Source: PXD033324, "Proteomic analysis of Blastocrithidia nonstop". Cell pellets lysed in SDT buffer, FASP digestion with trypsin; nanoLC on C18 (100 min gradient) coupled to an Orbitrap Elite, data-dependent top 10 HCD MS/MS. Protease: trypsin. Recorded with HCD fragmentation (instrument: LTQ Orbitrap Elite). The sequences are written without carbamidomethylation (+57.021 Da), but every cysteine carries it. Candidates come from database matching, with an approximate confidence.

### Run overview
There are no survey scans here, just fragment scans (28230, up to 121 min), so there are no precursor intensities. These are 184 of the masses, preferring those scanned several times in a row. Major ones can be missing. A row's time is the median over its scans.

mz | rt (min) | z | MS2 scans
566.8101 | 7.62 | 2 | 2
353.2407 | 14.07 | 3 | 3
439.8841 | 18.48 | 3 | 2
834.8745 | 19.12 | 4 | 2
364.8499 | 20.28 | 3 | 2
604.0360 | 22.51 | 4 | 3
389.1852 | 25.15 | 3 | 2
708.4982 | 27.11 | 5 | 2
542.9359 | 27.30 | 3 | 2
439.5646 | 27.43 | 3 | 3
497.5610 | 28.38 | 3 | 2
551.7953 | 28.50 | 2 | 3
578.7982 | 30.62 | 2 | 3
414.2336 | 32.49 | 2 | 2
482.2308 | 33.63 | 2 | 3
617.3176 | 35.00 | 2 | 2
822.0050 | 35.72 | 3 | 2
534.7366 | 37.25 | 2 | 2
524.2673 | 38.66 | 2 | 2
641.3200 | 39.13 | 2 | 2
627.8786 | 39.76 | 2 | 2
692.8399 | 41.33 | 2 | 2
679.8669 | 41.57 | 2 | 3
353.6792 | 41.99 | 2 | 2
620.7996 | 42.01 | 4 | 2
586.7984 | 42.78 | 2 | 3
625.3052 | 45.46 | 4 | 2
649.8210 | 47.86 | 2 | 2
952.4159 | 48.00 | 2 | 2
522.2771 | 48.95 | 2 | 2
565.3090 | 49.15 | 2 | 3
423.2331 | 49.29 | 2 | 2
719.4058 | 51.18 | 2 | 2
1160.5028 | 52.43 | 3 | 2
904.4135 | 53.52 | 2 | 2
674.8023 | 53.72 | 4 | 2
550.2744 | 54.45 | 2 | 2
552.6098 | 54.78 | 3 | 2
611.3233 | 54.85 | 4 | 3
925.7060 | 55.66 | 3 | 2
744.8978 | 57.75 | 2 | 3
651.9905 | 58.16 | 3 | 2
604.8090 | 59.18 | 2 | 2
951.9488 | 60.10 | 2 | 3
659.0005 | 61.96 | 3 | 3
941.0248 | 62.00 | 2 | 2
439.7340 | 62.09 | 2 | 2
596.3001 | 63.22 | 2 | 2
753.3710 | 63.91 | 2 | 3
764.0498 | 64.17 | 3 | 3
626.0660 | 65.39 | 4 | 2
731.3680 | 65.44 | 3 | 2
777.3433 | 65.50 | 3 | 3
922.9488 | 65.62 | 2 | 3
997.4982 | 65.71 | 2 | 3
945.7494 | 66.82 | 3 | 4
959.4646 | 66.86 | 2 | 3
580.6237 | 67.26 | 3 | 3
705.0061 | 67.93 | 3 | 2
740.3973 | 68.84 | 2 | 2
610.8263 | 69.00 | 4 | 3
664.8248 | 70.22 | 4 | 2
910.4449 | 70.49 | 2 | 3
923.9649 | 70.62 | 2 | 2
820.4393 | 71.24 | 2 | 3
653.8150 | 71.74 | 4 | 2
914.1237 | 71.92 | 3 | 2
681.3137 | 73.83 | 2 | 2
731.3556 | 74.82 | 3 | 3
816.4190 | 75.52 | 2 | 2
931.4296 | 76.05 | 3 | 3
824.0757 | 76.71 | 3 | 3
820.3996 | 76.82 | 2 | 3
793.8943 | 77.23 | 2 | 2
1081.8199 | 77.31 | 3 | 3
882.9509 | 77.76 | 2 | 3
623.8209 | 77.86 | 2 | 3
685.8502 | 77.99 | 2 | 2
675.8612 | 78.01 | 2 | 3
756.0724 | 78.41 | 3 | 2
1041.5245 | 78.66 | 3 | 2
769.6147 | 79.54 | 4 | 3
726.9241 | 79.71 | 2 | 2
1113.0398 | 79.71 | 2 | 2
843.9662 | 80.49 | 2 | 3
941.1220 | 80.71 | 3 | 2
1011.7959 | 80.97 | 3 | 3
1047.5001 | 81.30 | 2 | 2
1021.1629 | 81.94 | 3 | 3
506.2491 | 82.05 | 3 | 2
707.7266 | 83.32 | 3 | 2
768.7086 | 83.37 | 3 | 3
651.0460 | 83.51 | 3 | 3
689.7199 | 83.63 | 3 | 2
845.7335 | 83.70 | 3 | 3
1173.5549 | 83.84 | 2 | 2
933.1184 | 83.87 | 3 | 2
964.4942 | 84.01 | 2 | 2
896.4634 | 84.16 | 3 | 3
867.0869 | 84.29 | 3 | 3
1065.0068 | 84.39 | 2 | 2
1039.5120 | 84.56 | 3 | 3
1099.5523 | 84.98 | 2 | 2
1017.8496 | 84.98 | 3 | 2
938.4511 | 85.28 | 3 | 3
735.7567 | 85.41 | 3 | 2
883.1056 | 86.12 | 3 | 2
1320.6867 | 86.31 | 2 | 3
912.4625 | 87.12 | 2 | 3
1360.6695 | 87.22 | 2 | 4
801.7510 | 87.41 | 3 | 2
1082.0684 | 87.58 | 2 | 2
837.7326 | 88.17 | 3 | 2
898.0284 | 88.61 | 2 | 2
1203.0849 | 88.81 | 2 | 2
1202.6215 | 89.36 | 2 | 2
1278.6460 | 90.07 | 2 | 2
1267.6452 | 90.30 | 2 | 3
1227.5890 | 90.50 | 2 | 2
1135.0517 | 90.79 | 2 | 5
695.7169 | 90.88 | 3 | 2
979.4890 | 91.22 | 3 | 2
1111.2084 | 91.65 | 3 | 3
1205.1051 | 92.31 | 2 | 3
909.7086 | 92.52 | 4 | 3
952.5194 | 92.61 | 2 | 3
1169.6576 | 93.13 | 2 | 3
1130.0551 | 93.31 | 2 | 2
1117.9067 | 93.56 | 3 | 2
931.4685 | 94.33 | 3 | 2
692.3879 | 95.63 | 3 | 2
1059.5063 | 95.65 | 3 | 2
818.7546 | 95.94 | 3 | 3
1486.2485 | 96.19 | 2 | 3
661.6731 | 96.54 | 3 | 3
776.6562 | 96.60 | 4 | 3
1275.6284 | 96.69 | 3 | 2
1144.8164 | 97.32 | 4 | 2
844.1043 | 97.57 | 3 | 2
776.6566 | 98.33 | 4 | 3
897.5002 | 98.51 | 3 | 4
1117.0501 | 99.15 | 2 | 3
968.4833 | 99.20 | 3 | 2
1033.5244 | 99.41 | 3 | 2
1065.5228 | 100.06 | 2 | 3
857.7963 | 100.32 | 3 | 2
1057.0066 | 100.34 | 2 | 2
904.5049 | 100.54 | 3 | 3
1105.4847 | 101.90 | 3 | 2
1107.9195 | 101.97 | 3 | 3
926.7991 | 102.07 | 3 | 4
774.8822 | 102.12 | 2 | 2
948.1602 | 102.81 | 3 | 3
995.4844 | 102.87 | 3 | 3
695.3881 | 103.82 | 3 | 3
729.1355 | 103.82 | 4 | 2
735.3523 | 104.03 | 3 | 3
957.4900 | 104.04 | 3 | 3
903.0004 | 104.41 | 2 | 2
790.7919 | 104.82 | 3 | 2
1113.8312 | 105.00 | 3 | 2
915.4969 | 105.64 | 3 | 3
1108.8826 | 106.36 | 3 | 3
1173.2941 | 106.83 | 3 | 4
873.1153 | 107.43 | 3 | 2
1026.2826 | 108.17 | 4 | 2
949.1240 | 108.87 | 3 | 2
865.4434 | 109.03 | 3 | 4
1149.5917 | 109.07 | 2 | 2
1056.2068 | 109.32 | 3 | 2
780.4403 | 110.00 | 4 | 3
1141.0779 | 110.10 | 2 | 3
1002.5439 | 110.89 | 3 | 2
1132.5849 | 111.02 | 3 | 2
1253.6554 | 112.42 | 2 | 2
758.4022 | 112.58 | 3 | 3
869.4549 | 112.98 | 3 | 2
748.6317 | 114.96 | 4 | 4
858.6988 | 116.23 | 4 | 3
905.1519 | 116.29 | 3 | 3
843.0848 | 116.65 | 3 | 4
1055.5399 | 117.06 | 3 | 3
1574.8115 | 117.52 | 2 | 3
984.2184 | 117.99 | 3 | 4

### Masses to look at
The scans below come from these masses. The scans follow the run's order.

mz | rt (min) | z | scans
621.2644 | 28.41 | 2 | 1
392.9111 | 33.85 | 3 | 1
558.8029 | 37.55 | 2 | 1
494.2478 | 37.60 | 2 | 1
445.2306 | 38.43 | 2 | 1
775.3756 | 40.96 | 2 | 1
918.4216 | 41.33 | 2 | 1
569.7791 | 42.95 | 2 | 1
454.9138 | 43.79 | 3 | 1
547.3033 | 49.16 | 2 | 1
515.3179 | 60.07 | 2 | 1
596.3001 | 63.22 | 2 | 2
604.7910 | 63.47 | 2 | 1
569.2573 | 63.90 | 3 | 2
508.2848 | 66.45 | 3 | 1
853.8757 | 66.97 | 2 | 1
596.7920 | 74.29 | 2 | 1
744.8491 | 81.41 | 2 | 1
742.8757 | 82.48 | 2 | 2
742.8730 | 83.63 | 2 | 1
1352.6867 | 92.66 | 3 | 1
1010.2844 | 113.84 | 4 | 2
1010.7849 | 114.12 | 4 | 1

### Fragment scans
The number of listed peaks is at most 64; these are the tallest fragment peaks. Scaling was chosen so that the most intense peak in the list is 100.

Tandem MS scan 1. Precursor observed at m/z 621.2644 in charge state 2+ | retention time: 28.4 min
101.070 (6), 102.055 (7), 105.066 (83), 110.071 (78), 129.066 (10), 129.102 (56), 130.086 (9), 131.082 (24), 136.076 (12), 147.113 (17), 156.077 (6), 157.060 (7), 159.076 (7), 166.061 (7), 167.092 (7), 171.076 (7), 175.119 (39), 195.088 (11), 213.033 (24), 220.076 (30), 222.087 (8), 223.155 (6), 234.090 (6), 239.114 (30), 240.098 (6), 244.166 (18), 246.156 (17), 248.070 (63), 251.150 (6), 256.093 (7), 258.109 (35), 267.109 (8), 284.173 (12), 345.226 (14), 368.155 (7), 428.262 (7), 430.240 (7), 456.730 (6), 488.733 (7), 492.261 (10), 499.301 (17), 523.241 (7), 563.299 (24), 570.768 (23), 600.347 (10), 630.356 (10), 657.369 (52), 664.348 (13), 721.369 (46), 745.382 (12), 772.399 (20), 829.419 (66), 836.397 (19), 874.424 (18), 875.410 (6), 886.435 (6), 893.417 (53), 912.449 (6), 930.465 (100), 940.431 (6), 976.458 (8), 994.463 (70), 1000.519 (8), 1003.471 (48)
Putative peptide: SCTGDGTAM[+15.9949]VAR 0.99
Peak annotations: 175.119 [y1+], 220.076 [a2+], 246.156 [y2+], 248.070 [b2+], 345.226 [y3+], 428.262 [y4-CH4SO+], 488.733 [y10-H2O++], 492.261 [y4+], 499.301 [y5-CH4SO+], 563.299 [y5+], 600.347 [y6-CH4SO+], 657.369 [y7-CH4SO+], 664.348 [y6+], 721.369 [y7+], 772.399 [y8-CH4SO+], 829.419 [y9-CH4SO+], 836.397 [y8+], 875.410 [y9-H2O+], 893.417 [y9+], 930.465 [y10-CH4SO+], 976.458 [y10-H2O+], 994.463 [y10+]

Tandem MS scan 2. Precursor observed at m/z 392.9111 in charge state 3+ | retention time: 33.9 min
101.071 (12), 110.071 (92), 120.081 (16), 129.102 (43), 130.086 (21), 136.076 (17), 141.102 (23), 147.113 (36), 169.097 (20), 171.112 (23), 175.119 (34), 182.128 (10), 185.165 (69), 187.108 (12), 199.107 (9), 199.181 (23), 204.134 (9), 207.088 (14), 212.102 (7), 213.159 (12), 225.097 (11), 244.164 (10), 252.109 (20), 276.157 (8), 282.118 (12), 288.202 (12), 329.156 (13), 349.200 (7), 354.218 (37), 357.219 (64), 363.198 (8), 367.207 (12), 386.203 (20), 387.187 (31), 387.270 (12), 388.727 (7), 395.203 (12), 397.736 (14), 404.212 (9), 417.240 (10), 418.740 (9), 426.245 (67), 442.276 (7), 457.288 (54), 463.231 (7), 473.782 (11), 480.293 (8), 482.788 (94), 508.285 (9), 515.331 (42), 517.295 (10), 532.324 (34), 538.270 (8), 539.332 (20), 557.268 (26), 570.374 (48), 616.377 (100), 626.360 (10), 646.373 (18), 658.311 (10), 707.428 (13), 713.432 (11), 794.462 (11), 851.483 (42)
Putative peptide: VIVASHLGRPK 0.98
Peak annotations: 110.071 [imm H], 129.102 [y1-H2O+], 130.086 [y1-NH3+], 147.113 [y1+], 185.165 [a2+], 213.159 [b2+], 244.164 [y2+], 354.218 [y6++], 388.727 [y7-H2O++], 395.203 [internal-VASH], 397.736 [y7++], 457.288 [y4+], 473.782 [y9-H2O++], 482.788 [y9++], 539.332 [y10++], 570.374 [y5+], 707.428 [y6+], 794.462 [y7+]

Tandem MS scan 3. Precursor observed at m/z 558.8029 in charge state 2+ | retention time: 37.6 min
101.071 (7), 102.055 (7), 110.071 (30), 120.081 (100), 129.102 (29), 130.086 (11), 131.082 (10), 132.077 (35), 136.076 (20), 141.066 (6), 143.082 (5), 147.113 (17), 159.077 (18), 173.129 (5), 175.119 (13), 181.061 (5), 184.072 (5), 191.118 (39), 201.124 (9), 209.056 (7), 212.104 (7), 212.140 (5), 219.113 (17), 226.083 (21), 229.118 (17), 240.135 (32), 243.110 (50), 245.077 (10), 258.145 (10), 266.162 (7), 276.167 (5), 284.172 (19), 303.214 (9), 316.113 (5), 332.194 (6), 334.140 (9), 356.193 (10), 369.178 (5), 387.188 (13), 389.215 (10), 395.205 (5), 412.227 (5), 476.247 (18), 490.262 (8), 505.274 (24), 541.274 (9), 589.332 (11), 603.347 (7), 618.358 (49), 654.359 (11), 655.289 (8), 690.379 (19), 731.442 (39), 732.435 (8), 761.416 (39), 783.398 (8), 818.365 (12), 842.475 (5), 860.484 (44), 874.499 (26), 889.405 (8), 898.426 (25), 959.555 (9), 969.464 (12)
Putative peptide: NQIATLSGGQK 0.99
Peak annotations: 101.071 [imm Q], 129.102 [y1-H2O+], 130.086 [y1-NH3+], 147.113 [y1+], 226.083 [b2-NH3+], 243.110 [b2+], 258.145 [y2-NH3+], 332.194 [y3+], 356.193 [b3+], 389.215 [y4+], 476.247 [y5+], 589.332 [y6+], 690.379 [y7+], 761.416 [y8+], 874.499 [y9+]

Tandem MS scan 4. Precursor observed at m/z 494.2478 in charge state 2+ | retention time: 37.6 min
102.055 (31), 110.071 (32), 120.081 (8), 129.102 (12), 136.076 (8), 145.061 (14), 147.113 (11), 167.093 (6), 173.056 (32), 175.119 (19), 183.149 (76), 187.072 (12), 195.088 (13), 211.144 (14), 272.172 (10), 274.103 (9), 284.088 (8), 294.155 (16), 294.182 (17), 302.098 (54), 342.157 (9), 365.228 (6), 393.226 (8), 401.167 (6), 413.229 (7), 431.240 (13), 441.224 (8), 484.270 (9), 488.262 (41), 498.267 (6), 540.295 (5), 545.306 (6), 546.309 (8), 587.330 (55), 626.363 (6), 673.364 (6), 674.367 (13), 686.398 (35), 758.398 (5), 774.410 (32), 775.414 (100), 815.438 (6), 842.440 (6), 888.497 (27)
Putative peptide: DGEVVGHFK 0.99
Peak annotations: 102.055 [imm E], 110.071 [imm H], 120.081 [imm F], 129.102 [y1-H2O+], 145.061 [a2+], 147.113 [y1+], 167.093 [internal-GH-CO], 173.056 [b2+], 187.072 [internal-GE], 195.088 [internal-GH], 274.103 [a3+], 284.088 [b3-H2O+], 294.155 [internal-VGH], 294.182 [y2+], 302.098 [b3+], 342.157 [internal-GHF], 393.226 [internal-VVGH], 401.167 [b4+], 413.229 [y3-H2O+], 431.240 [y3+], 441.224 [internal-VGHF], 488.262 [y4+], 587.330 [y5+], 686.398 [y6+], 815.438 [y7+]

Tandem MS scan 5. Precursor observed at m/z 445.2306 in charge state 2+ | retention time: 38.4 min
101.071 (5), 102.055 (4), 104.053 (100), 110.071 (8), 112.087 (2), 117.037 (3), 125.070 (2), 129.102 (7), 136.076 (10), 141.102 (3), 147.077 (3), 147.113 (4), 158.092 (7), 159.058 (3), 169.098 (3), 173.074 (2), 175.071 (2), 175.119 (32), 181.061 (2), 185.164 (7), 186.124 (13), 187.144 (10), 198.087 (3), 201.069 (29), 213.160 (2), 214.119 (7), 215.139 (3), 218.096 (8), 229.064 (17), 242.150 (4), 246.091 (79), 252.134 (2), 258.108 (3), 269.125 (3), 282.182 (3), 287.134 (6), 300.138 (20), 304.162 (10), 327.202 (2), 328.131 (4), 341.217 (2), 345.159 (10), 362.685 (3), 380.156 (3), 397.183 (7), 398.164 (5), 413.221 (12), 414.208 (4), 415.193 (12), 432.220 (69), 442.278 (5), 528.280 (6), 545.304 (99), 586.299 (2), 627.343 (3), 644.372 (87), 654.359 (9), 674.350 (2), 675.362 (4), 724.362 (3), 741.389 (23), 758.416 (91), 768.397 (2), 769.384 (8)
Putative peptide: MNVIQER 0.99
Peak annotations: 101.071 [imm Q], 102.055 [imm E], 104.053 [imm M], 112.087 [imm R-NH3], 158.092 [y1-NH3+], 175.119 [y1+], 185.164 [internal-VI-CO], 186.124 [internal-NV-CO], 213.160 [internal-VI], 214.119 [internal-NV], 218.096 [a2+], 229.064 [b2-NH3+], 242.150 [internal-IQ], 246.091 [b2+], 258.108 [internal-QE], 287.134 [y2-NH3+], 304.162 [y2+], 327.202 [internal-NVI], 328.131 [b3-NH3+], 341.217 [internal-VIQ], 345.159 [b3+], 414.208 [y3-H2O+], 415.193 [y3-NH3+], 432.220 [y3+], 528.280 [y4-NH3+], 545.304 [y4+], 586.299 [b5+], 627.343 [y5-NH3+], 644.372 [y5+], 741.389 [y6-NH3+], 758.416 [y6+]

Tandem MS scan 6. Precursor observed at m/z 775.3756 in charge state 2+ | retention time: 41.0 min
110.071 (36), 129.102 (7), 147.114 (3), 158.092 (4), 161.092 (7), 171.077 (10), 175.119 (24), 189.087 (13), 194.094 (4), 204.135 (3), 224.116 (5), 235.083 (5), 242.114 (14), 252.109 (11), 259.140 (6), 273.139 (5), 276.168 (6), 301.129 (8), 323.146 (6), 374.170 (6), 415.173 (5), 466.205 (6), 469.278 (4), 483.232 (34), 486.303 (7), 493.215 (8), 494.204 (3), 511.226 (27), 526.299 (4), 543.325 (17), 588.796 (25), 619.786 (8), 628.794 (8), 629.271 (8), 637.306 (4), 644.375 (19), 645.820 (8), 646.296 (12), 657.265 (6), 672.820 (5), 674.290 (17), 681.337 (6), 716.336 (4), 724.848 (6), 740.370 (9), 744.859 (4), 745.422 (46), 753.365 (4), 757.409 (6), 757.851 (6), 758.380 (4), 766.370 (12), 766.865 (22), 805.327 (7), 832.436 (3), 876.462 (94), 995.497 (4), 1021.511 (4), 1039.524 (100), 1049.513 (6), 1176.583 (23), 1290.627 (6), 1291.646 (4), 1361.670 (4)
Putative peptide: TSANHYMTTGPITR 0.99
Peak annotations: 110.071 [imm H], 158.092 [y1-NH3+], 161.092 [a2+], 171.077 [b2-H2O+], 175.119 [y1+], 189.087 [b2+], 224.116 [internal-NH-CO], 242.114 [b3-H2O+], 252.109 [internal-NH], 259.140 [y2-NH3+], 276.168 [y2+], 301.129 [internal-HY], 323.146 [internal-ANH], 374.170 [b4+], 415.173 [internal-NHY], 469.278 [y4-NH3+], 483.232 [a5+], 486.303 [y4+], 493.215 [b5-H2O+], 494.204 [b5-NH3+], 511.226 [b5+], 526.299 [y5-NH3+], 543.325 [y5+], 588.796 [y10++], 628.794 [b12-H2O++], 637.306 [y11-NH3++], 644.375 [y6+], 645.820 [y11++], 646.296 [a6+], 657.265 [b6-NH3+], 672.820 [y12-NH3++], 674.290 [b6+], 681.337 [y12++], 716.336 [y13-NH3++], 724.848 [y13++], 745.422 [y7+], 766.370 [prec-H2O++], 766.865 [prec-NH3++], 805.327 [b7+], 876.462 [y8+], 1021.511 [y9-H2O+], 1039.524 [y9+], 1176.583 [y10+], 1290.627 [y11+], 1361.670 [y12+]

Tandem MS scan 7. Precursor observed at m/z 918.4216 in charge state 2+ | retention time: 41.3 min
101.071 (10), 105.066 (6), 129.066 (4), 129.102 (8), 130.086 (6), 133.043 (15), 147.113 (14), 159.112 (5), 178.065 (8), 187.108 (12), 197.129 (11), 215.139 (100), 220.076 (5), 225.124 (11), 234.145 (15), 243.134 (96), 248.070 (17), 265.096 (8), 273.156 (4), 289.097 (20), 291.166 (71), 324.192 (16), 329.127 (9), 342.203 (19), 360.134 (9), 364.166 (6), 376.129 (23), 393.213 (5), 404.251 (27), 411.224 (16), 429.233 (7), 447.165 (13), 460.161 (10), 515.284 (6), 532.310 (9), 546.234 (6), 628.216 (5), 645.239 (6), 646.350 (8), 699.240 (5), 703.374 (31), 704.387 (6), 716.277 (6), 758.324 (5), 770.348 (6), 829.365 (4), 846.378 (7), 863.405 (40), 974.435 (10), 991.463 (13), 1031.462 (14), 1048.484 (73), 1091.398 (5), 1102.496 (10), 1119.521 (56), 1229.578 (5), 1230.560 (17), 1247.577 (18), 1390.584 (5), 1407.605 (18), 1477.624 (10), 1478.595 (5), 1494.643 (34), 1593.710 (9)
Putative peptide: EIVSCQAGQCGNQIGSK 0.99
Peak annotations: 101.071 [imm Q], 129.066 [internal-AG], 129.102 [y1-H2O+], 130.086 [y1-NH3+], 133.043 [imm C(cam)], 147.113 [y1+], 159.112 [internal-VS-CO], 187.108 [internal-VS], 215.139 [a2+], 220.076 [internal-SC-CO], 225.124 [b2-H2O+], 234.145 [y2+], 243.134 [b2+], 248.070 [internal-SC], 273.156 [y3-H2O+], 289.097 [internal-CQ], 291.166 [y3+], 324.192 [b3-H2O+], 342.203 [b3+], 360.134 [internal-CQA], 376.129 [internal-SCQ], 404.251 [y4+], 411.224 [b4-H2O+], 429.233 [b4+], 447.165 [internal-SCQA], 460.161 [internal-QCGN], 515.284 [y5-NH3+], 532.310 [y5+], 646.350 [y6+], 703.374 [y7+], 770.348 [b7-H2O+], 846.378 [y8-NH3+], 863.405 [y8+], 974.435 [y9-NH3+], 991.463 [y9+], 1031.462 [y10-NH3+], 1048.484 [y10+], 1102.496 [y11-NH3+], 1119.521 [y11+], 1229.578 [y12-H2O+], 1230.560 [y12-NH3+], 1247.577 [y12+], 1390.584 [y13-NH3+], 1407.605 [y13+], 1477.624 [y14-NH3+], 1494.643 [y14+], 1593.710 [y15+]

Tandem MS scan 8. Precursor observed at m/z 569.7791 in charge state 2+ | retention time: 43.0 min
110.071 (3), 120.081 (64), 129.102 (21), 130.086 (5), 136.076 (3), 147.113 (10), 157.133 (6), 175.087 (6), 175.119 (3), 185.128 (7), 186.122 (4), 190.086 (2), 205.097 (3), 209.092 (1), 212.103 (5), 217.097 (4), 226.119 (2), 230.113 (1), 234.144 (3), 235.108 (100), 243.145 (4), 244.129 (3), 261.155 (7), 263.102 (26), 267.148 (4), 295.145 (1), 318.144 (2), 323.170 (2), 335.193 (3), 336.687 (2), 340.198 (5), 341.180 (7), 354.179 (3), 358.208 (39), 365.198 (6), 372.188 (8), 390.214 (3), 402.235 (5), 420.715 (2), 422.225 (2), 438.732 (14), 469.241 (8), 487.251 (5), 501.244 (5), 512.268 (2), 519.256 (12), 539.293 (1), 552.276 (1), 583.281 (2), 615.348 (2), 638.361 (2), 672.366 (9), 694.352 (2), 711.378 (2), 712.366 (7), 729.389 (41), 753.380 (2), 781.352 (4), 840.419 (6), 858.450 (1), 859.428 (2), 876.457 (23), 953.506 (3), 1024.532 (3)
Putative peptide: DFFGGKEPNK 0.99
Peak annotations: 120.081 [imm F], 129.102 [y1-H2O+], 130.086 [y1-NH3+], 147.113 [y1+], 186.122 [internal-GK], 205.097 [internal-FG], 212.103 [internal-PN], 235.108 [a2+], 243.145 [y2-H2O+], 244.129 [y2-NH3+], 261.155 [y2+], 263.102 [b2+], 267.148 [internal-FF-CO], 295.145 [internal-FF], 318.144 [b6-NH3++], 336.687 [y6++], 340.198 [y3-H2O+], 341.180 [y3-NH3+], 358.208 [y3+], 365.198 [y7++], 372.188 [internal-GGKE], 390.214 [internal-FGGK], 438.732 [y8++], 469.241 [y4-H2O+], 487.251 [y4+], 512.268 [y9++], 615.348 [y5+], 672.366 [y6+], 711.378 [y7-H2O+], 712.366 [y7-NH3+], 729.389 [y7+], 781.352 [b7+], 858.450 [y8-H2O+], 859.428 [y8-NH3+], 876.457 [y8+]

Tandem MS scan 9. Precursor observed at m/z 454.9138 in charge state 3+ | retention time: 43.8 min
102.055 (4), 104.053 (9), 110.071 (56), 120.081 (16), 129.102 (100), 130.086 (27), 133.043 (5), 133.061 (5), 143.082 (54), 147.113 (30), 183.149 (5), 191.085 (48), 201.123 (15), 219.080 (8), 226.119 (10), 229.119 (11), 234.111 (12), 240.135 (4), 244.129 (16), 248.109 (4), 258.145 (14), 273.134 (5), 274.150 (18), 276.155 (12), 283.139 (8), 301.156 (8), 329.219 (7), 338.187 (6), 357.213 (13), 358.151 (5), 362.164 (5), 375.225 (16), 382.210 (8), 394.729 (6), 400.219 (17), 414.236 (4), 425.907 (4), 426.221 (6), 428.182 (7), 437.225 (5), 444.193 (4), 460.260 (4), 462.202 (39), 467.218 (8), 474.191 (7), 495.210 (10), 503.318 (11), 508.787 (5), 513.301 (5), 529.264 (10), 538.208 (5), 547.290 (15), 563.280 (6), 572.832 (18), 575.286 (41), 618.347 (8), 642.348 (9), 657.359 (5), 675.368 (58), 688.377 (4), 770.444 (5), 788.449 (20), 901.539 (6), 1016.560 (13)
Putative peptide: AM[+15.9949]KEVLGDKVEK 0.99
Peak annotations: 102.055 [imm E], 104.053 [imm M], 129.102 [y1-H2O+], 130.086 [y1-NH3+], 147.113 [y1+], 191.085 [a2+], 201.123 [internal-EV-CO], 219.080 [b2+], 229.119 [internal-EV], 244.129 [internal-DK], 258.145 [y2-H2O+], 276.155 [y2+], 338.187 [y6++], 357.213 [y3-H2O+], 375.225 [y3+], 394.729 [y7++], 400.219 [internal-GDKV], 414.236 [internal-LGDK], 503.318 [y4+], 508.787 [y9++], 547.290 [a5+], 572.832 [y10++], 575.286 [b5+], 618.347 [y5+], 657.359 [y6-H2O+], 675.368 [y6+], 688.377 [b6+], 770.444 [y7-H2O+], 788.449 [y7+], 1016.560 [y9+]

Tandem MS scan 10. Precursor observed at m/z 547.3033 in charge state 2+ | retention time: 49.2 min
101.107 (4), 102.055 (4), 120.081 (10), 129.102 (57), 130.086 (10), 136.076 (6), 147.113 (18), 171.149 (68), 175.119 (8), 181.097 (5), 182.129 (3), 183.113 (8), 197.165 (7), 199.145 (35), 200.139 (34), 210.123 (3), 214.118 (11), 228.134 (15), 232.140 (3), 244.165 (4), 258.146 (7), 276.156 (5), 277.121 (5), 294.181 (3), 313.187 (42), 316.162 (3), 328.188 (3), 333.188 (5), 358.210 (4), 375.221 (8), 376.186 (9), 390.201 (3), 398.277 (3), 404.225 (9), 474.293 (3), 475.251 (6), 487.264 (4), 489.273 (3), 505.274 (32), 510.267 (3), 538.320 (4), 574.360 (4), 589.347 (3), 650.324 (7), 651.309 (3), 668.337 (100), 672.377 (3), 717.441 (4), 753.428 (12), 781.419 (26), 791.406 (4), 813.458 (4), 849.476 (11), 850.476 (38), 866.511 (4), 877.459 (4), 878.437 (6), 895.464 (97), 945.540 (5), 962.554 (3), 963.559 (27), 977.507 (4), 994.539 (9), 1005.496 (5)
Putative peptide: VVNLYTATGR 0.50; VVNIYTATGR 0.50
I/L variants: identical fragment masses.
Peak annotations for the leading candidate: 136.076 [imm Y], 171.149 [a2+], 175.119 [y1+], 199.145 [b2+], 200.139 [internal-NL-CO], 214.118 [internal-VN], 228.134 [internal-NL], 232.140 [y2+], 313.187 [b3+], 316.162 [y3-NH3+], 333.188 [y3+], 404.225 [y4+], 487.264 [y5-H2O+], 505.274 [y5+], 650.324 [y6-H2O+], 651.309 [y6-NH3+], 668.337 [y6+], 672.377 [b6-H2O+], 781.419 [y7+], 877.459 [y8-H2O+], 878.437 [y8-NH3+], 895.464 [y8+], 977.507 [y9-NH3+], 994.539 [y9+]

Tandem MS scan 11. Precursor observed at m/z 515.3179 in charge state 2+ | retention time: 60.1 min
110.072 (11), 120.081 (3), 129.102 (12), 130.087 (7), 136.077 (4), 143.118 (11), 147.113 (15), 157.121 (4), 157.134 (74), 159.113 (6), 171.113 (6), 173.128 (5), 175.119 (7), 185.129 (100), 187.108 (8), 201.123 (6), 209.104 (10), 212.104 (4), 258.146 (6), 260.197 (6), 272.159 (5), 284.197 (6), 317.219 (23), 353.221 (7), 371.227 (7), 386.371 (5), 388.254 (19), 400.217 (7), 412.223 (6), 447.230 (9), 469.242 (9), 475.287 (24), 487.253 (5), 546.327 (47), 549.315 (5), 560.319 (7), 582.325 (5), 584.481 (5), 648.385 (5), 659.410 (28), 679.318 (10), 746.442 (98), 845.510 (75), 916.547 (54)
Putative peptide: IAVSLASAGLK 0.99
Peak annotations: 129.102 [y1-H2O+], 130.087 [y1-NH3+], 143.118 [internal-AV-CO], 147.113 [y1+], 157.134 [a2+], 159.113 [internal-VS-CO], 171.113 [internal-AV], 173.128 [internal-SL-CO], 185.129 [b2+], 187.108 [internal-VS], 201.123 [internal-SL], 258.146 [internal-AVS], 260.197 [y2+], 272.159 [internal-SLA], 284.197 [b3+], 317.219 [y3+], 353.221 [b4-H2O+], 371.227 [b4+], 388.254 [y4+], 475.287 [y5+], 546.327 [y6+], 659.410 [y7+], 746.442 [y8+], 845.510 [y9+], 916.547 [y10+]

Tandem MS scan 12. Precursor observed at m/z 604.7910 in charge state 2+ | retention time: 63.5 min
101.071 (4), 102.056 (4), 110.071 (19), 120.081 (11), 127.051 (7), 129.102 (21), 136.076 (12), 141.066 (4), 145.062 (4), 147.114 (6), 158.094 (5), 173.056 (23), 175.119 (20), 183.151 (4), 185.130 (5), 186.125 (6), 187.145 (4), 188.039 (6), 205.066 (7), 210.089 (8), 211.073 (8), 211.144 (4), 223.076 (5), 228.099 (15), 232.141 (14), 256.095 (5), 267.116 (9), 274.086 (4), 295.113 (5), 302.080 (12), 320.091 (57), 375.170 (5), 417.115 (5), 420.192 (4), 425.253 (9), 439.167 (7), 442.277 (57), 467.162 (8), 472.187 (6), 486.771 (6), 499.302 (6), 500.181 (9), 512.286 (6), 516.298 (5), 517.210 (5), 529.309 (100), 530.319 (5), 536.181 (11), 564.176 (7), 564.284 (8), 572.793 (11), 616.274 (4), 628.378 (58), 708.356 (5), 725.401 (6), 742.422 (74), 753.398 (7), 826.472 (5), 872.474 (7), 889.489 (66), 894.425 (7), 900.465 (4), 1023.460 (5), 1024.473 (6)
Putative peptide: N[+0.9840]GM[+15.9949]FNVSPIGR 0.98
Peak annotations: 120.081 [imm F], 145.062 [a2+], 158.094 [y1-NH3+], 173.056 [b2+], 175.119 [y1+], 183.151 [internal-PI-CO], 205.066 [internal-GM[+15.9949]], 211.144 [internal-PI], 232.141 [y2+], 256.095 [b3-CH4SO+], 267.116 [internal-M[+15.9949]F-CO], 295.113 [internal-M[+15.9949]F], 302.080 [b3-H2O+], 320.091 [b3+], 425.253 [y4-NH3+], 439.167 [a4+], 442.277 [y4+], 467.162 [b4+], 512.286 [y5-NH3+], 529.309 [y5+], 564.176 [b5-NH3+], 572.793 [prec-CH4SO++], 616.274 [b6-CH4SO+], 628.378 [y6+], 725.401 [y7-NH3+], 742.422 [y7+], 889.489 [y8+]

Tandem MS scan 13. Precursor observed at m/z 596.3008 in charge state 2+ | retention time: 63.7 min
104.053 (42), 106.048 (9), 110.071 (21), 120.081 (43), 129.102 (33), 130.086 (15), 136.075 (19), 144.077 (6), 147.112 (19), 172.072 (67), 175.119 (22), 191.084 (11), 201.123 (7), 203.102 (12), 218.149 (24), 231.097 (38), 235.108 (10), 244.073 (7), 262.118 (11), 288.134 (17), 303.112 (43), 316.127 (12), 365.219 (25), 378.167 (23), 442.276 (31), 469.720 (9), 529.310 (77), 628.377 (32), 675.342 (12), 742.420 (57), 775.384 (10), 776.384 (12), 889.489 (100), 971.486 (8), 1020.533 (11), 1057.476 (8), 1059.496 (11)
Against scan 12, the neutral mass is about 16.98 Da lighter. Recurring here: scan 12's y1+, y4+, y5+, y6+, y7+ and y8+. Moved by the same mass: that scan's b3+ to 303.112.
Putative peptide: NGMFNVSPIGR 0.99
Peak annotations: 104.053 [imm M], 120.081 [imm F], 144.077 [a2+], 172.072 [b2+], 175.119 [y1+], 262.118 [internal-FN], 303.112 [b3+], 442.276 [y4+], 529.310 [y5+], 628.377 [y6+], 742.420 [y7+], 889.489 [y8+], 1020.533 [y9+]

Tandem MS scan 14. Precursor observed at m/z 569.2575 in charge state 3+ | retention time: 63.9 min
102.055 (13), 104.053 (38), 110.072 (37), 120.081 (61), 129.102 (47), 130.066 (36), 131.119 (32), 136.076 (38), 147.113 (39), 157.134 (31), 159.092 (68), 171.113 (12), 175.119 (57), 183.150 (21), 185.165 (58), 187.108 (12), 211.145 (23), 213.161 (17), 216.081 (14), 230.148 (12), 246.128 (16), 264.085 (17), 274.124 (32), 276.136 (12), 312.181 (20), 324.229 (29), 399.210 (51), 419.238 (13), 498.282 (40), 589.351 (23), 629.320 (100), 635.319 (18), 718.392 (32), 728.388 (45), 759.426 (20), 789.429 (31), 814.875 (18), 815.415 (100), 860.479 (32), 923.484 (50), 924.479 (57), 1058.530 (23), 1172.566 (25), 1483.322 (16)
Putative peptide: LCMENGWSVMVSHR 0.99
Peak annotations: 102.055 [imm E], 104.053 [imm M], 110.072 [imm H], 159.092 [imm W], 175.119 [y1+], 187.108 [internal-SV], 246.128 [a2+], 274.124 [b2+], 312.181 [y2+], 399.210 [y3+], 498.282 [y4+], 629.320 [y5+], 728.388 [y6+], 815.415 [y7+], 1058.530 [y9+], 1172.566 [y10+]

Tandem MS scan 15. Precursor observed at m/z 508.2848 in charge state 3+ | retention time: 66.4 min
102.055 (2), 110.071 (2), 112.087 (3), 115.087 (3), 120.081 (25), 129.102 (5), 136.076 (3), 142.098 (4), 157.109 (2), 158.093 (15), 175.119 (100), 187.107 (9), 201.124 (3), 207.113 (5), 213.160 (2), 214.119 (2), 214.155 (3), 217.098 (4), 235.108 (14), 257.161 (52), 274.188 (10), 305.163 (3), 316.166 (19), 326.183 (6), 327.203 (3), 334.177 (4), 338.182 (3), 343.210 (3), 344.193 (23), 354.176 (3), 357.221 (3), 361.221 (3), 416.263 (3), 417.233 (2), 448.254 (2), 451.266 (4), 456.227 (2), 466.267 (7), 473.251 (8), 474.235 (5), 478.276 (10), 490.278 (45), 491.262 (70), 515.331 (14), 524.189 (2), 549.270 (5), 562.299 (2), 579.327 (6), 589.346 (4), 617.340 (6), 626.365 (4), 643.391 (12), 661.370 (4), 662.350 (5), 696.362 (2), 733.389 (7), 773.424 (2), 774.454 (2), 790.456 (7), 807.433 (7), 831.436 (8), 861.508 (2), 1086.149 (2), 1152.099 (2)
Putative peptide: KFADSLAFQVQIR 0.99
Peak annotations: 112.087 [imm R-NH3], 120.081 [imm F], 157.109 [y1-H2O+], 158.093 [y1-NH3+], 175.119 [y1+], 416.263 [y3+], 515.331 [y4+], 549.270 [b5+], 626.365 [y5-NH3+], 643.391 [y5+], 662.350 [b6+], 733.389 [b7+], 773.424 [y6-NH3+], 790.456 [y6+]

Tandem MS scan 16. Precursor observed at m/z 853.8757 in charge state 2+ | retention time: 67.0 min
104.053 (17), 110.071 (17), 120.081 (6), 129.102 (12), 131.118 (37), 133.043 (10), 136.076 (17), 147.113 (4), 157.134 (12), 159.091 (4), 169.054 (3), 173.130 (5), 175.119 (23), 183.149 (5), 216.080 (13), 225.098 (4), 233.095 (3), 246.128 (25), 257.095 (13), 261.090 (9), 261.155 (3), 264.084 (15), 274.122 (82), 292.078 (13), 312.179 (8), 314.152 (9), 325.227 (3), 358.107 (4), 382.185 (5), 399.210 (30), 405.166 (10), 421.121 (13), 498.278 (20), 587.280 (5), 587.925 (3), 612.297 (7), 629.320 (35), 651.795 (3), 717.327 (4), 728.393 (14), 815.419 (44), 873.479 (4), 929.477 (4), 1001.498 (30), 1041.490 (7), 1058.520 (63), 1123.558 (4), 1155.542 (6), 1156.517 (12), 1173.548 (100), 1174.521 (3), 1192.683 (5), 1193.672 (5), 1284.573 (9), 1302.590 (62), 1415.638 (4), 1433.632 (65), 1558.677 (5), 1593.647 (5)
Compared with scan 14, the neutral mass is about 0.99 Da heavier. Shared peaks include that scan's y1+, y2+, y3+, y4+, y5+, y6+, y7+ and y9+. Shifted by that mass: that scan's y10+ to 1173.548.
Putative peptide: LCMEN[+0.9840]GWSVMVSHR 0.99
Peak annotations: 104.053 [imm M], 110.071 [imm H], 133.043 [imm C(cam)], 159.091 [imm W], 175.119 [y1+], 225.098 [internal-SH], 233.095 [internal-ME-CO], 246.128 [a2+], 261.090 [internal-ME], 264.084 [internal-CM-CO], 274.122 [b2+], 292.078 [internal-CM], 312.179 [y2+], 382.185 [y3-NH3+], 399.210 [y3+], 405.166 [b3+], 421.121 [internal-CME], 498.278 [y4+], 587.280 [y10++], 612.297 [y5-NH3+], 629.320 [y5+], 651.795 [y11++], 717.327 [y12++], 728.393 [y6+], 815.419 [y7+], 1001.498 [y8+], 1041.490 [y9-NH3+], 1058.520 [y9+], 1155.542 [y10-H2O+], 1156.517 [y10-NH3+], 1173.548 [y10+], 1284.573 [y11-H2O+], 1302.590 [y11+], 1433.632 [y12+], 1593.647 [y13+]

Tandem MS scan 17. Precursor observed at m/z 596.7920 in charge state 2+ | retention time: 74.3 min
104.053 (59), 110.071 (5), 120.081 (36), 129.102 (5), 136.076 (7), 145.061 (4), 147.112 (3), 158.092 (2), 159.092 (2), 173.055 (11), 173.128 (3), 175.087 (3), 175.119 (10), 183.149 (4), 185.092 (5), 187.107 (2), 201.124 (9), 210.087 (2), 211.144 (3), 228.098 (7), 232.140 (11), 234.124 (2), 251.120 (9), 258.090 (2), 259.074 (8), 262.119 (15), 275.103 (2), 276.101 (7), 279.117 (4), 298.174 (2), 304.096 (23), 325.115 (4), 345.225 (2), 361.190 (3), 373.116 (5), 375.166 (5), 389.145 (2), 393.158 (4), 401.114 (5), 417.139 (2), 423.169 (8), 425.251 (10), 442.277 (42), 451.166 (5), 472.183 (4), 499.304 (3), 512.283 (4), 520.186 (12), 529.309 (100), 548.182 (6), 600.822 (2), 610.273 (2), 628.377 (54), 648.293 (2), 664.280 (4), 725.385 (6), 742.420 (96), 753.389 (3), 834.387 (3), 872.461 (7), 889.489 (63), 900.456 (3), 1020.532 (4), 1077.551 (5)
Compared with scan 13, the neutral mass is about 0.98 Da heavier. Shared peaks include scan 13's y1+, y4+, y5+, y6+, y7+, y8+ and y9+. Shifted by that mass: that scan's b2+ to 173.055, b3+ to 304.096.
Putative peptide: N[+0.9840]GMFNVSPIGR 0.99
Peak annotations: 104.053 [imm M], 120.081 [imm F], 145.061 [a2+], 158.092 [y1-NH3+], 173.055 [b2+], 175.119 [y1+], 183.149 [internal-PI-CO], 185.092 [internal-SP], 187.107 [internal-VS], 211.144 [internal-PI], 232.140 [y2+], 234.124 [internal-FN-CO], 251.120 [internal-MF-CO], 262.119 [internal-FN], 276.101 [a3+], 279.117 [internal-MF], 298.174 [internal-SPI], 304.096 [b3+], 345.225 [y3+], 361.190 [internal-FNV], 393.158 [internal-MFN], 423.169 [a4+], 425.251 [y4-NH3+], 442.277 [y4+], 451.166 [b4+], 512.283 [y5-NH3+], 529.309 [y5+], 548.182 [b5-NH3+], 628.377 [y6+], 664.280 [b6+], 742.420 [y7+], 872.461 [y8-NH3+], 889.489 [y8+], 1020.532 [y9+], 1077.551 [y10+]

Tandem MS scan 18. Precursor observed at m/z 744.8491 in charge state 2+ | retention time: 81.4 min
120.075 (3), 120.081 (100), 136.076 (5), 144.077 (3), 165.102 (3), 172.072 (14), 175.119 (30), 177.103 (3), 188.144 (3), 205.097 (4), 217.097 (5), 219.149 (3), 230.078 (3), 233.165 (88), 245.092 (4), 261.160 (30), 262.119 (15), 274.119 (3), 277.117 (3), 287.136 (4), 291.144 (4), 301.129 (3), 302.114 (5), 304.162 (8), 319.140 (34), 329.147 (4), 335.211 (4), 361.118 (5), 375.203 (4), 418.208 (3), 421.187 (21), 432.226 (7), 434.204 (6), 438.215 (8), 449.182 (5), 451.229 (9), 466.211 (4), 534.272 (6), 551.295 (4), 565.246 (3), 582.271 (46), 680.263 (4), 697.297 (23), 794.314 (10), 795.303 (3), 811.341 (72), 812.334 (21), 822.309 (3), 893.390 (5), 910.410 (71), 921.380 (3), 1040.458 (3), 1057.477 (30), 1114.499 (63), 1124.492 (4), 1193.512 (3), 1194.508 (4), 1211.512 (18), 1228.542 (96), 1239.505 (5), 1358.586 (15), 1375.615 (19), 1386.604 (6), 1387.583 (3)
Putative peptide: IFNGFVNDMFER 0.99
Peak annotations: 120.081 [imm F], 144.077 [internal-NG-CO], 172.072 [internal-NG], 175.119 [y1+], 177.103 [internal-GF-CO], 205.097 [internal-GF], 230.078 [internal-ND], 233.165 [a2+], 261.160 [b2+], 262.119 [internal-FN], 277.117 [internal-FE], 287.136 [y2-NH3+], 304.162 [y2+], 319.140 [internal-FNG], 329.147 [internal-VND], 361.118 [internal-NDM], 375.203 [b3+], 418.208 [internal-NGFV], 432.226 [b4+], 434.204 [y3-NH3+], 451.229 [y3+], 466.211 [internal-FNGF], 565.246 [y4-NH3+], 582.271 [y4+], 697.297 [y5+], 794.314 [y6-NH3+], 811.341 [y6+], 893.390 [y7-NH3+], 910.410 [y7+], 1040.458 [y8-NH3+], 1057.477 [y8+], 1114.499 [y9+], 1211.512 [y10-NH3+], 1228.542 [y10+], 1358.586 [y11-NH3+], 1375.615 [y11+]

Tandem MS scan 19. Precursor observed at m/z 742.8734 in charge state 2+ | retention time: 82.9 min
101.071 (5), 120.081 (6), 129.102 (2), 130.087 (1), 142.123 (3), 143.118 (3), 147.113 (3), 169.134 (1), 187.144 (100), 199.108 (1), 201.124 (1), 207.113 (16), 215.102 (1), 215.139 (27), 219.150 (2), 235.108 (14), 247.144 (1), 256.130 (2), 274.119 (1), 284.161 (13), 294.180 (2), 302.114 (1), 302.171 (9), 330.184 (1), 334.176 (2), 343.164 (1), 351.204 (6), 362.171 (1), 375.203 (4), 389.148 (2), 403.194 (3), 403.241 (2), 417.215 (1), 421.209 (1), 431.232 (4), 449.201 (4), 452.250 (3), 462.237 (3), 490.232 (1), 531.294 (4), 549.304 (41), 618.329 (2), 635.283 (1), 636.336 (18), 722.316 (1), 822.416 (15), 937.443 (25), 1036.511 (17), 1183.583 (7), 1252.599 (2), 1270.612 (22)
Putative peptide: TISFVDWSPTGFK 0.99
Peak annotations: 120.081 [imm F], 129.102 [y1-H2O+], 130.087 [y1-NH3+], 147.113 [y1+], 187.144 [a2+], 199.108 [internal-PT], 201.124 [internal-IS], 207.113 [internal-SF-CO], 215.102 [internal-VD], 215.139 [b2+], 219.150 [internal-FV-CO], 235.108 [internal-SF], 247.144 [internal-FV], 256.130 [internal-PTG], 274.119 [internal-WS], 284.161 [b3-H2O+], 294.180 [y2+], 302.114 [internal-DW], 302.171 [b3+], 334.176 [y3-NH3+], 343.164 [internal-SPTG], 351.204 [y3+], 362.171 [internal-FVD], 389.148 [internal-DWS], 403.194 [y7-NH3++], 431.232 [b4-H2O+], 449.201 [internal-SFVD], 452.250 [y4+], 531.294 [y5-H2O+], 549.304 [y5+], 618.329 [y6-H2O+], 636.336 [y6+], 822.416 [y7+], 937.443 [y8+], 1036.511 [y9+], 1183.583 [y10+], 1252.599 [y11-H2O+], 1270.612 [y11+]

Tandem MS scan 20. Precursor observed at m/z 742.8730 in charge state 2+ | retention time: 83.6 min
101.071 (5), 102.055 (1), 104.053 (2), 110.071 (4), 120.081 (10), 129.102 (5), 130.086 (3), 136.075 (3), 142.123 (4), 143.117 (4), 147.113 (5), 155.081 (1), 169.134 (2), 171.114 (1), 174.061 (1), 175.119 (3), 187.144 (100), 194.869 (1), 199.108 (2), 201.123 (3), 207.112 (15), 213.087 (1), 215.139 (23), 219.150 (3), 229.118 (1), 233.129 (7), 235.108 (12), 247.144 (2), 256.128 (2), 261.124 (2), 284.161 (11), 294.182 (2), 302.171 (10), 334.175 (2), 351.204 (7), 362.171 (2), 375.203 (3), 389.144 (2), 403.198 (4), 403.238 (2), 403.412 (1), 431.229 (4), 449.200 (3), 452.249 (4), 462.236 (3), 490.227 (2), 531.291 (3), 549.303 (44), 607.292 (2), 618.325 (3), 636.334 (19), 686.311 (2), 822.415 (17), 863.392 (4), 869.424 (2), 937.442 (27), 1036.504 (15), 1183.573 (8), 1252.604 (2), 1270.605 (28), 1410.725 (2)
The same precursor as scan 19. Recurring here: scan 19's y4+, y5+, y6+, y7+, y8+, y9+, y10+ and y11+.
Putative peptide: TISFVDWSPTGFK 0.99
Peak annotations: 120.081 [imm F], 129.102 [y1-H2O+], 130.086 [y1-NH3+], 147.113 [y1+], 171.114 [internal-PT-CO], 187.144 [a2+], 199.108 [internal-PT], 201.123 [internal-IS], 207.112 [internal-SF-CO], 215.139 [b2+], 219.150 [internal-FV-CO], 235.108 [internal-SF], 247.144 [internal-FV], 256.128 [internal-PTG], 284.161 [b3-H2O+], 294.182 [y2+], 302.171 [b3+], 334.175 [y3-NH3+], 351.204 [y3+], 362.171 [internal-FVD], 389.144 [internal-DWS], 403.198 [y7-NH3++], 431.229 [b4-H2O+], 449.200 [internal-SFVD], 452.249 [y4+], 531.291 [y5-H2O+], 549.303 [y5+], 618.325 [y6-H2O+], 636.334 [y6+], 822.415 [y7+], 937.442 [y8+], 1036.504 [y9+], 1183.573 [y10+], 1252.604 [y11-H2O+], 1270.605 [y11+]

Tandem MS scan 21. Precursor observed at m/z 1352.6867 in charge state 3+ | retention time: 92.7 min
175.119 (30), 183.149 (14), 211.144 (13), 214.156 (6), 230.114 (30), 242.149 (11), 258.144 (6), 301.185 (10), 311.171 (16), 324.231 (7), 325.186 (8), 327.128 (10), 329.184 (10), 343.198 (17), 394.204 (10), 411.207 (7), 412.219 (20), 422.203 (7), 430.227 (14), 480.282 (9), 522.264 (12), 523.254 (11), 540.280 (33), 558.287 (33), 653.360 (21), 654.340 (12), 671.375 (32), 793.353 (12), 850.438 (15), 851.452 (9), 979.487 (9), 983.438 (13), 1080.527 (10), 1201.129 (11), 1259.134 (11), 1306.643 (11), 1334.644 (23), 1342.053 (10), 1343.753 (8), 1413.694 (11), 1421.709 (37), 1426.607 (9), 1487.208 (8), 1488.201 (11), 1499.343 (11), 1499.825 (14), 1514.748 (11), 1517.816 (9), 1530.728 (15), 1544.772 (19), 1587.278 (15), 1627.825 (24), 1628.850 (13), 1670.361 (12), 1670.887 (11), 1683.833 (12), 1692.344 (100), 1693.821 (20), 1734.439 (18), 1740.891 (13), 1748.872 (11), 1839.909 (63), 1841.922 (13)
Putative peptide: AGSITQIPILSMPNDDITHPIPDLTGYITEGQIYVDR as its M+2 isotope 0.90
Peak annotations: 175.119 [y1+], 183.149 [internal-IP-CO], 211.144 [internal-IP], 214.156 [internal-QI-CO], 230.114 [internal-TQ], 242.149 [internal-QI], 258.144 [internal-GSI], 301.185 [a4+], 311.171 [b4-H2O+], 325.186 [internal-ITQ-H2O], 327.128 [internal-PND], 329.184 [b4+], 343.198 [internal-ITQ], 412.219 [b5-H2O+], 430.227 [b5+], 540.280 [b6-H2O+], 558.287 [b6+], 653.360 [b7-H2O+], 654.340 [b7-NH3+], 671.375 [b7+], 850.438 [y7+], 979.487 [y8+], 1080.527 [y9+], 1201.129 [y21++], 1413.694 [y12+], 1421.709 [y25++], 1487.208 [y26++], 1514.748 [y13+], 1530.728 [y27++], 1587.278 [y28++], 1627.825 [y14+], 1683.833 [y30-NH3++], 1692.344 [y30++], 1748.872 [y31++], 1839.909 [y16+]

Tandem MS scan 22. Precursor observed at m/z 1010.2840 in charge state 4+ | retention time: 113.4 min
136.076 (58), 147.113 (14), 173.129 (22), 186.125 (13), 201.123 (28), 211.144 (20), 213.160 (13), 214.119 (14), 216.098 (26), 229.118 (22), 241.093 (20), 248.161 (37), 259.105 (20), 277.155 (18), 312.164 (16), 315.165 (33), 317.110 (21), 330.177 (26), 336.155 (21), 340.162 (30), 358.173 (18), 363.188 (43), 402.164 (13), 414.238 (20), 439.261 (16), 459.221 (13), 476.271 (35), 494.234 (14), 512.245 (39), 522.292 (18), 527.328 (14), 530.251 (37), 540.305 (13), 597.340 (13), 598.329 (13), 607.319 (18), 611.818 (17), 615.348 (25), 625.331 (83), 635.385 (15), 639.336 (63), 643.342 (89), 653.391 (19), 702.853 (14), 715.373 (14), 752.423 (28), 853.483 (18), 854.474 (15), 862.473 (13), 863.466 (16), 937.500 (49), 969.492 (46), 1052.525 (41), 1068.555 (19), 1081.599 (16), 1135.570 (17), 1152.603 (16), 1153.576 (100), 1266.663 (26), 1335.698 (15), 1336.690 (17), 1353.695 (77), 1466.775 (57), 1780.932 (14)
Putative peptide: GGGSVTALPIVETLSNDVTAYIVTNVISITDGQIYLDTK 0.99
Peak annotations: 136.076 [imm Y], 147.113 [y1+], 173.129 [internal-VT-CO], 186.125 [internal-NV-CO], 201.123 [internal-VT], 211.144 [internal-LP], 213.160 [internal-IV], 214.119 [internal-NV], 216.098 [internal-TN], 229.118 [internal-VE], 241.093 [b4-H2O+], 248.161 [y2+], 259.105 [b4+], 277.155 [internal-YI], 315.165 [internal-LSN], 317.110 [internal-SND], 330.177 [a5+], 336.155 [internal-TAY], 340.162 [b5-H2O+], 358.173 [b5+], 363.188 [y3+], 402.164 [internal-TDGQ], 414.238 [internal-VTNV], 459.221 [b6+], 476.271 [y4+], 512.245 [b7-H2O+], 530.251 [b7+], 540.305 [internal-PIVET], 615.348 [a8+], 625.331 [b8-H2O+], 639.336 [y5+], 643.342 [b8+], 653.391 [internal-PIVETL], 752.423 [y6+], 853.483 [b10+], 862.473 [y7-H2O+], 937.500 [y8+], 1052.525 [y9+], 1081.599 [b12+], 1135.570 [y10-H2O+], 1153.576 [y10+], 1266.663 [y11+], 1353.695 [y12+], 1466.775 [y13+], 1780.932 [y16+]

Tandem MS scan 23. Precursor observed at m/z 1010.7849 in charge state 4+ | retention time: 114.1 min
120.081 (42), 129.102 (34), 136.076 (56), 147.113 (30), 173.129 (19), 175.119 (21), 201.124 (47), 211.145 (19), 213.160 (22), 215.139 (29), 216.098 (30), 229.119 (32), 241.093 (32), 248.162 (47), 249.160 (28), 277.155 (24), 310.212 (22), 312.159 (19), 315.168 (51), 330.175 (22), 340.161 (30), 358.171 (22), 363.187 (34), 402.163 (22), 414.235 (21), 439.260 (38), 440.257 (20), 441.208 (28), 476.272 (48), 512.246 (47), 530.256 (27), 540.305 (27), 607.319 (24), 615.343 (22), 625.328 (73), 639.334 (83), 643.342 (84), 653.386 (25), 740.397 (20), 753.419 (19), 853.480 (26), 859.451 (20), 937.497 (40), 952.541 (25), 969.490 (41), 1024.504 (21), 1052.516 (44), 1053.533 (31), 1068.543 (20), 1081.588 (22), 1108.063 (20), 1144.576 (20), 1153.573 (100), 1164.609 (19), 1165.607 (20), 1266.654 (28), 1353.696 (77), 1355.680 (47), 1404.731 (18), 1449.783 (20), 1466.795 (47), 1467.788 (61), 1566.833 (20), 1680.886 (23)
Putative peptide: GGGSVTALPIVETLSNDVTAYIVTNVISITDGQIYLDTK as its M+2 isotope 0.85; GGGSVTALPIVETLSNDVTAYIVTN[+0.9840]VISITDGQIYLDTK as its M+1 isotope 0.05; GGGSVTALPIVETLSN[+0.9840]DVTAYIVTNVISITDGQIYLDTK as its M+1 isotope 0.05
A deamidated peptide is hard to tell from a heavier isotope of the unmodified one.
Peak annotations for the leading candidate: 129.102 [y1-H2O+], 136.076 [imm Y], 147.113 [y1+], 173.129 [internal-VT-CO], 201.124 [internal-VT], 211.145 [internal-LP], 213.160 [internal-IV], 215.139 [internal-TL], 216.098 [internal-TN], 229.119 [internal-VE], 241.093 [b4-H2O+], 248.162 [y2+], 249.160 [internal-YI-CO], 277.155 [internal-YI], 310.212 [internal-PIV], 315.168 [internal-LSN], 330.175 [a5+], 340.161 [b5-H2O+], 358.171 [b5+], 363.187 [y3+], 402.163 [internal-TDGQ], 414.235 [internal-VTNV], 441.208 [b6-H2O+], 476.272 [y4+], 512.246 [b7-H2O+], 530.256 [b7+], 540.305 [internal-PIVET], 615.343 [a8+], 625.328 [b8-H2O+], 639.334 [y5+], 643.342 [b8+], 653.386 [internal-PIVETL], 740.397 [b9+], 853.480 [b10+], 937.497 [y8+], 952.541 [b11+], 1052.516 [y9+], 1081.588 [b12+], 1153.573 [y10+], 1164.609 [y21++], 1266.654 [y11+], 1353.696 [y12+], 1466.795 [y13+], 1467.788 [y13+ 13C]

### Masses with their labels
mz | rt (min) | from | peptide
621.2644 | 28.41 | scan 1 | SCTGDGTAM[+15.9949]VAR
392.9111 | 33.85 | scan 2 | VIVASHLGRPK
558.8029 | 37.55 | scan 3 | NQIATLSGGQK
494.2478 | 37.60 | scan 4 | DGEVVGHFK
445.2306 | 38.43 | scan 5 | MNVIQER
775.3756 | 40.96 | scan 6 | TSANHYMTTGPITR
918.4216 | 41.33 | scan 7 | EIVSCQAGQCGNQIGSK
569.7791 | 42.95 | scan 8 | DFFGGKEPNK
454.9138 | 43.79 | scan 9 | AM[+15.9949]KEVLGDKVEK
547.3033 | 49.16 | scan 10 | VVNLYTATGR (I or L uncertain)
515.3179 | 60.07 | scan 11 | IAVSLASAGLK
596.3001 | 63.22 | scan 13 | NGMFNVSPIGR
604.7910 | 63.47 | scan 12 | N[+0.9840]GM[+15.9949]FNVSPIGR
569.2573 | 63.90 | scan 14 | LCMENGWSVMVSHR
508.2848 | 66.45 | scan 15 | KFADSLAFQVQIR
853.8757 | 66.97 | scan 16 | LCMEN[+0.9840]GWSVMVSHR
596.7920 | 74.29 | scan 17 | N[+0.9840]GMFNVSPIGR
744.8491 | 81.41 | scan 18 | IFNGFVNDMFER
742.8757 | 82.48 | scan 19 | TISFVDWSPTGFK
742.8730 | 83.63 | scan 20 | TISFVDWSPTGFK
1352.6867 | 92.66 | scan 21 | AGSITQIPILSMPNDDITHPIPDLTGYITEGQIYVDR as its M+2 isotope
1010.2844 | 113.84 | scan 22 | GGGSVTALPIVETLSNDVTAYIVTNVISITDGQIYLDTK
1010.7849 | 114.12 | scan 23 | GGGSVTALPIVETLSNDVTAYIVTNVISITDGQIYLDTK as its M+2 isotope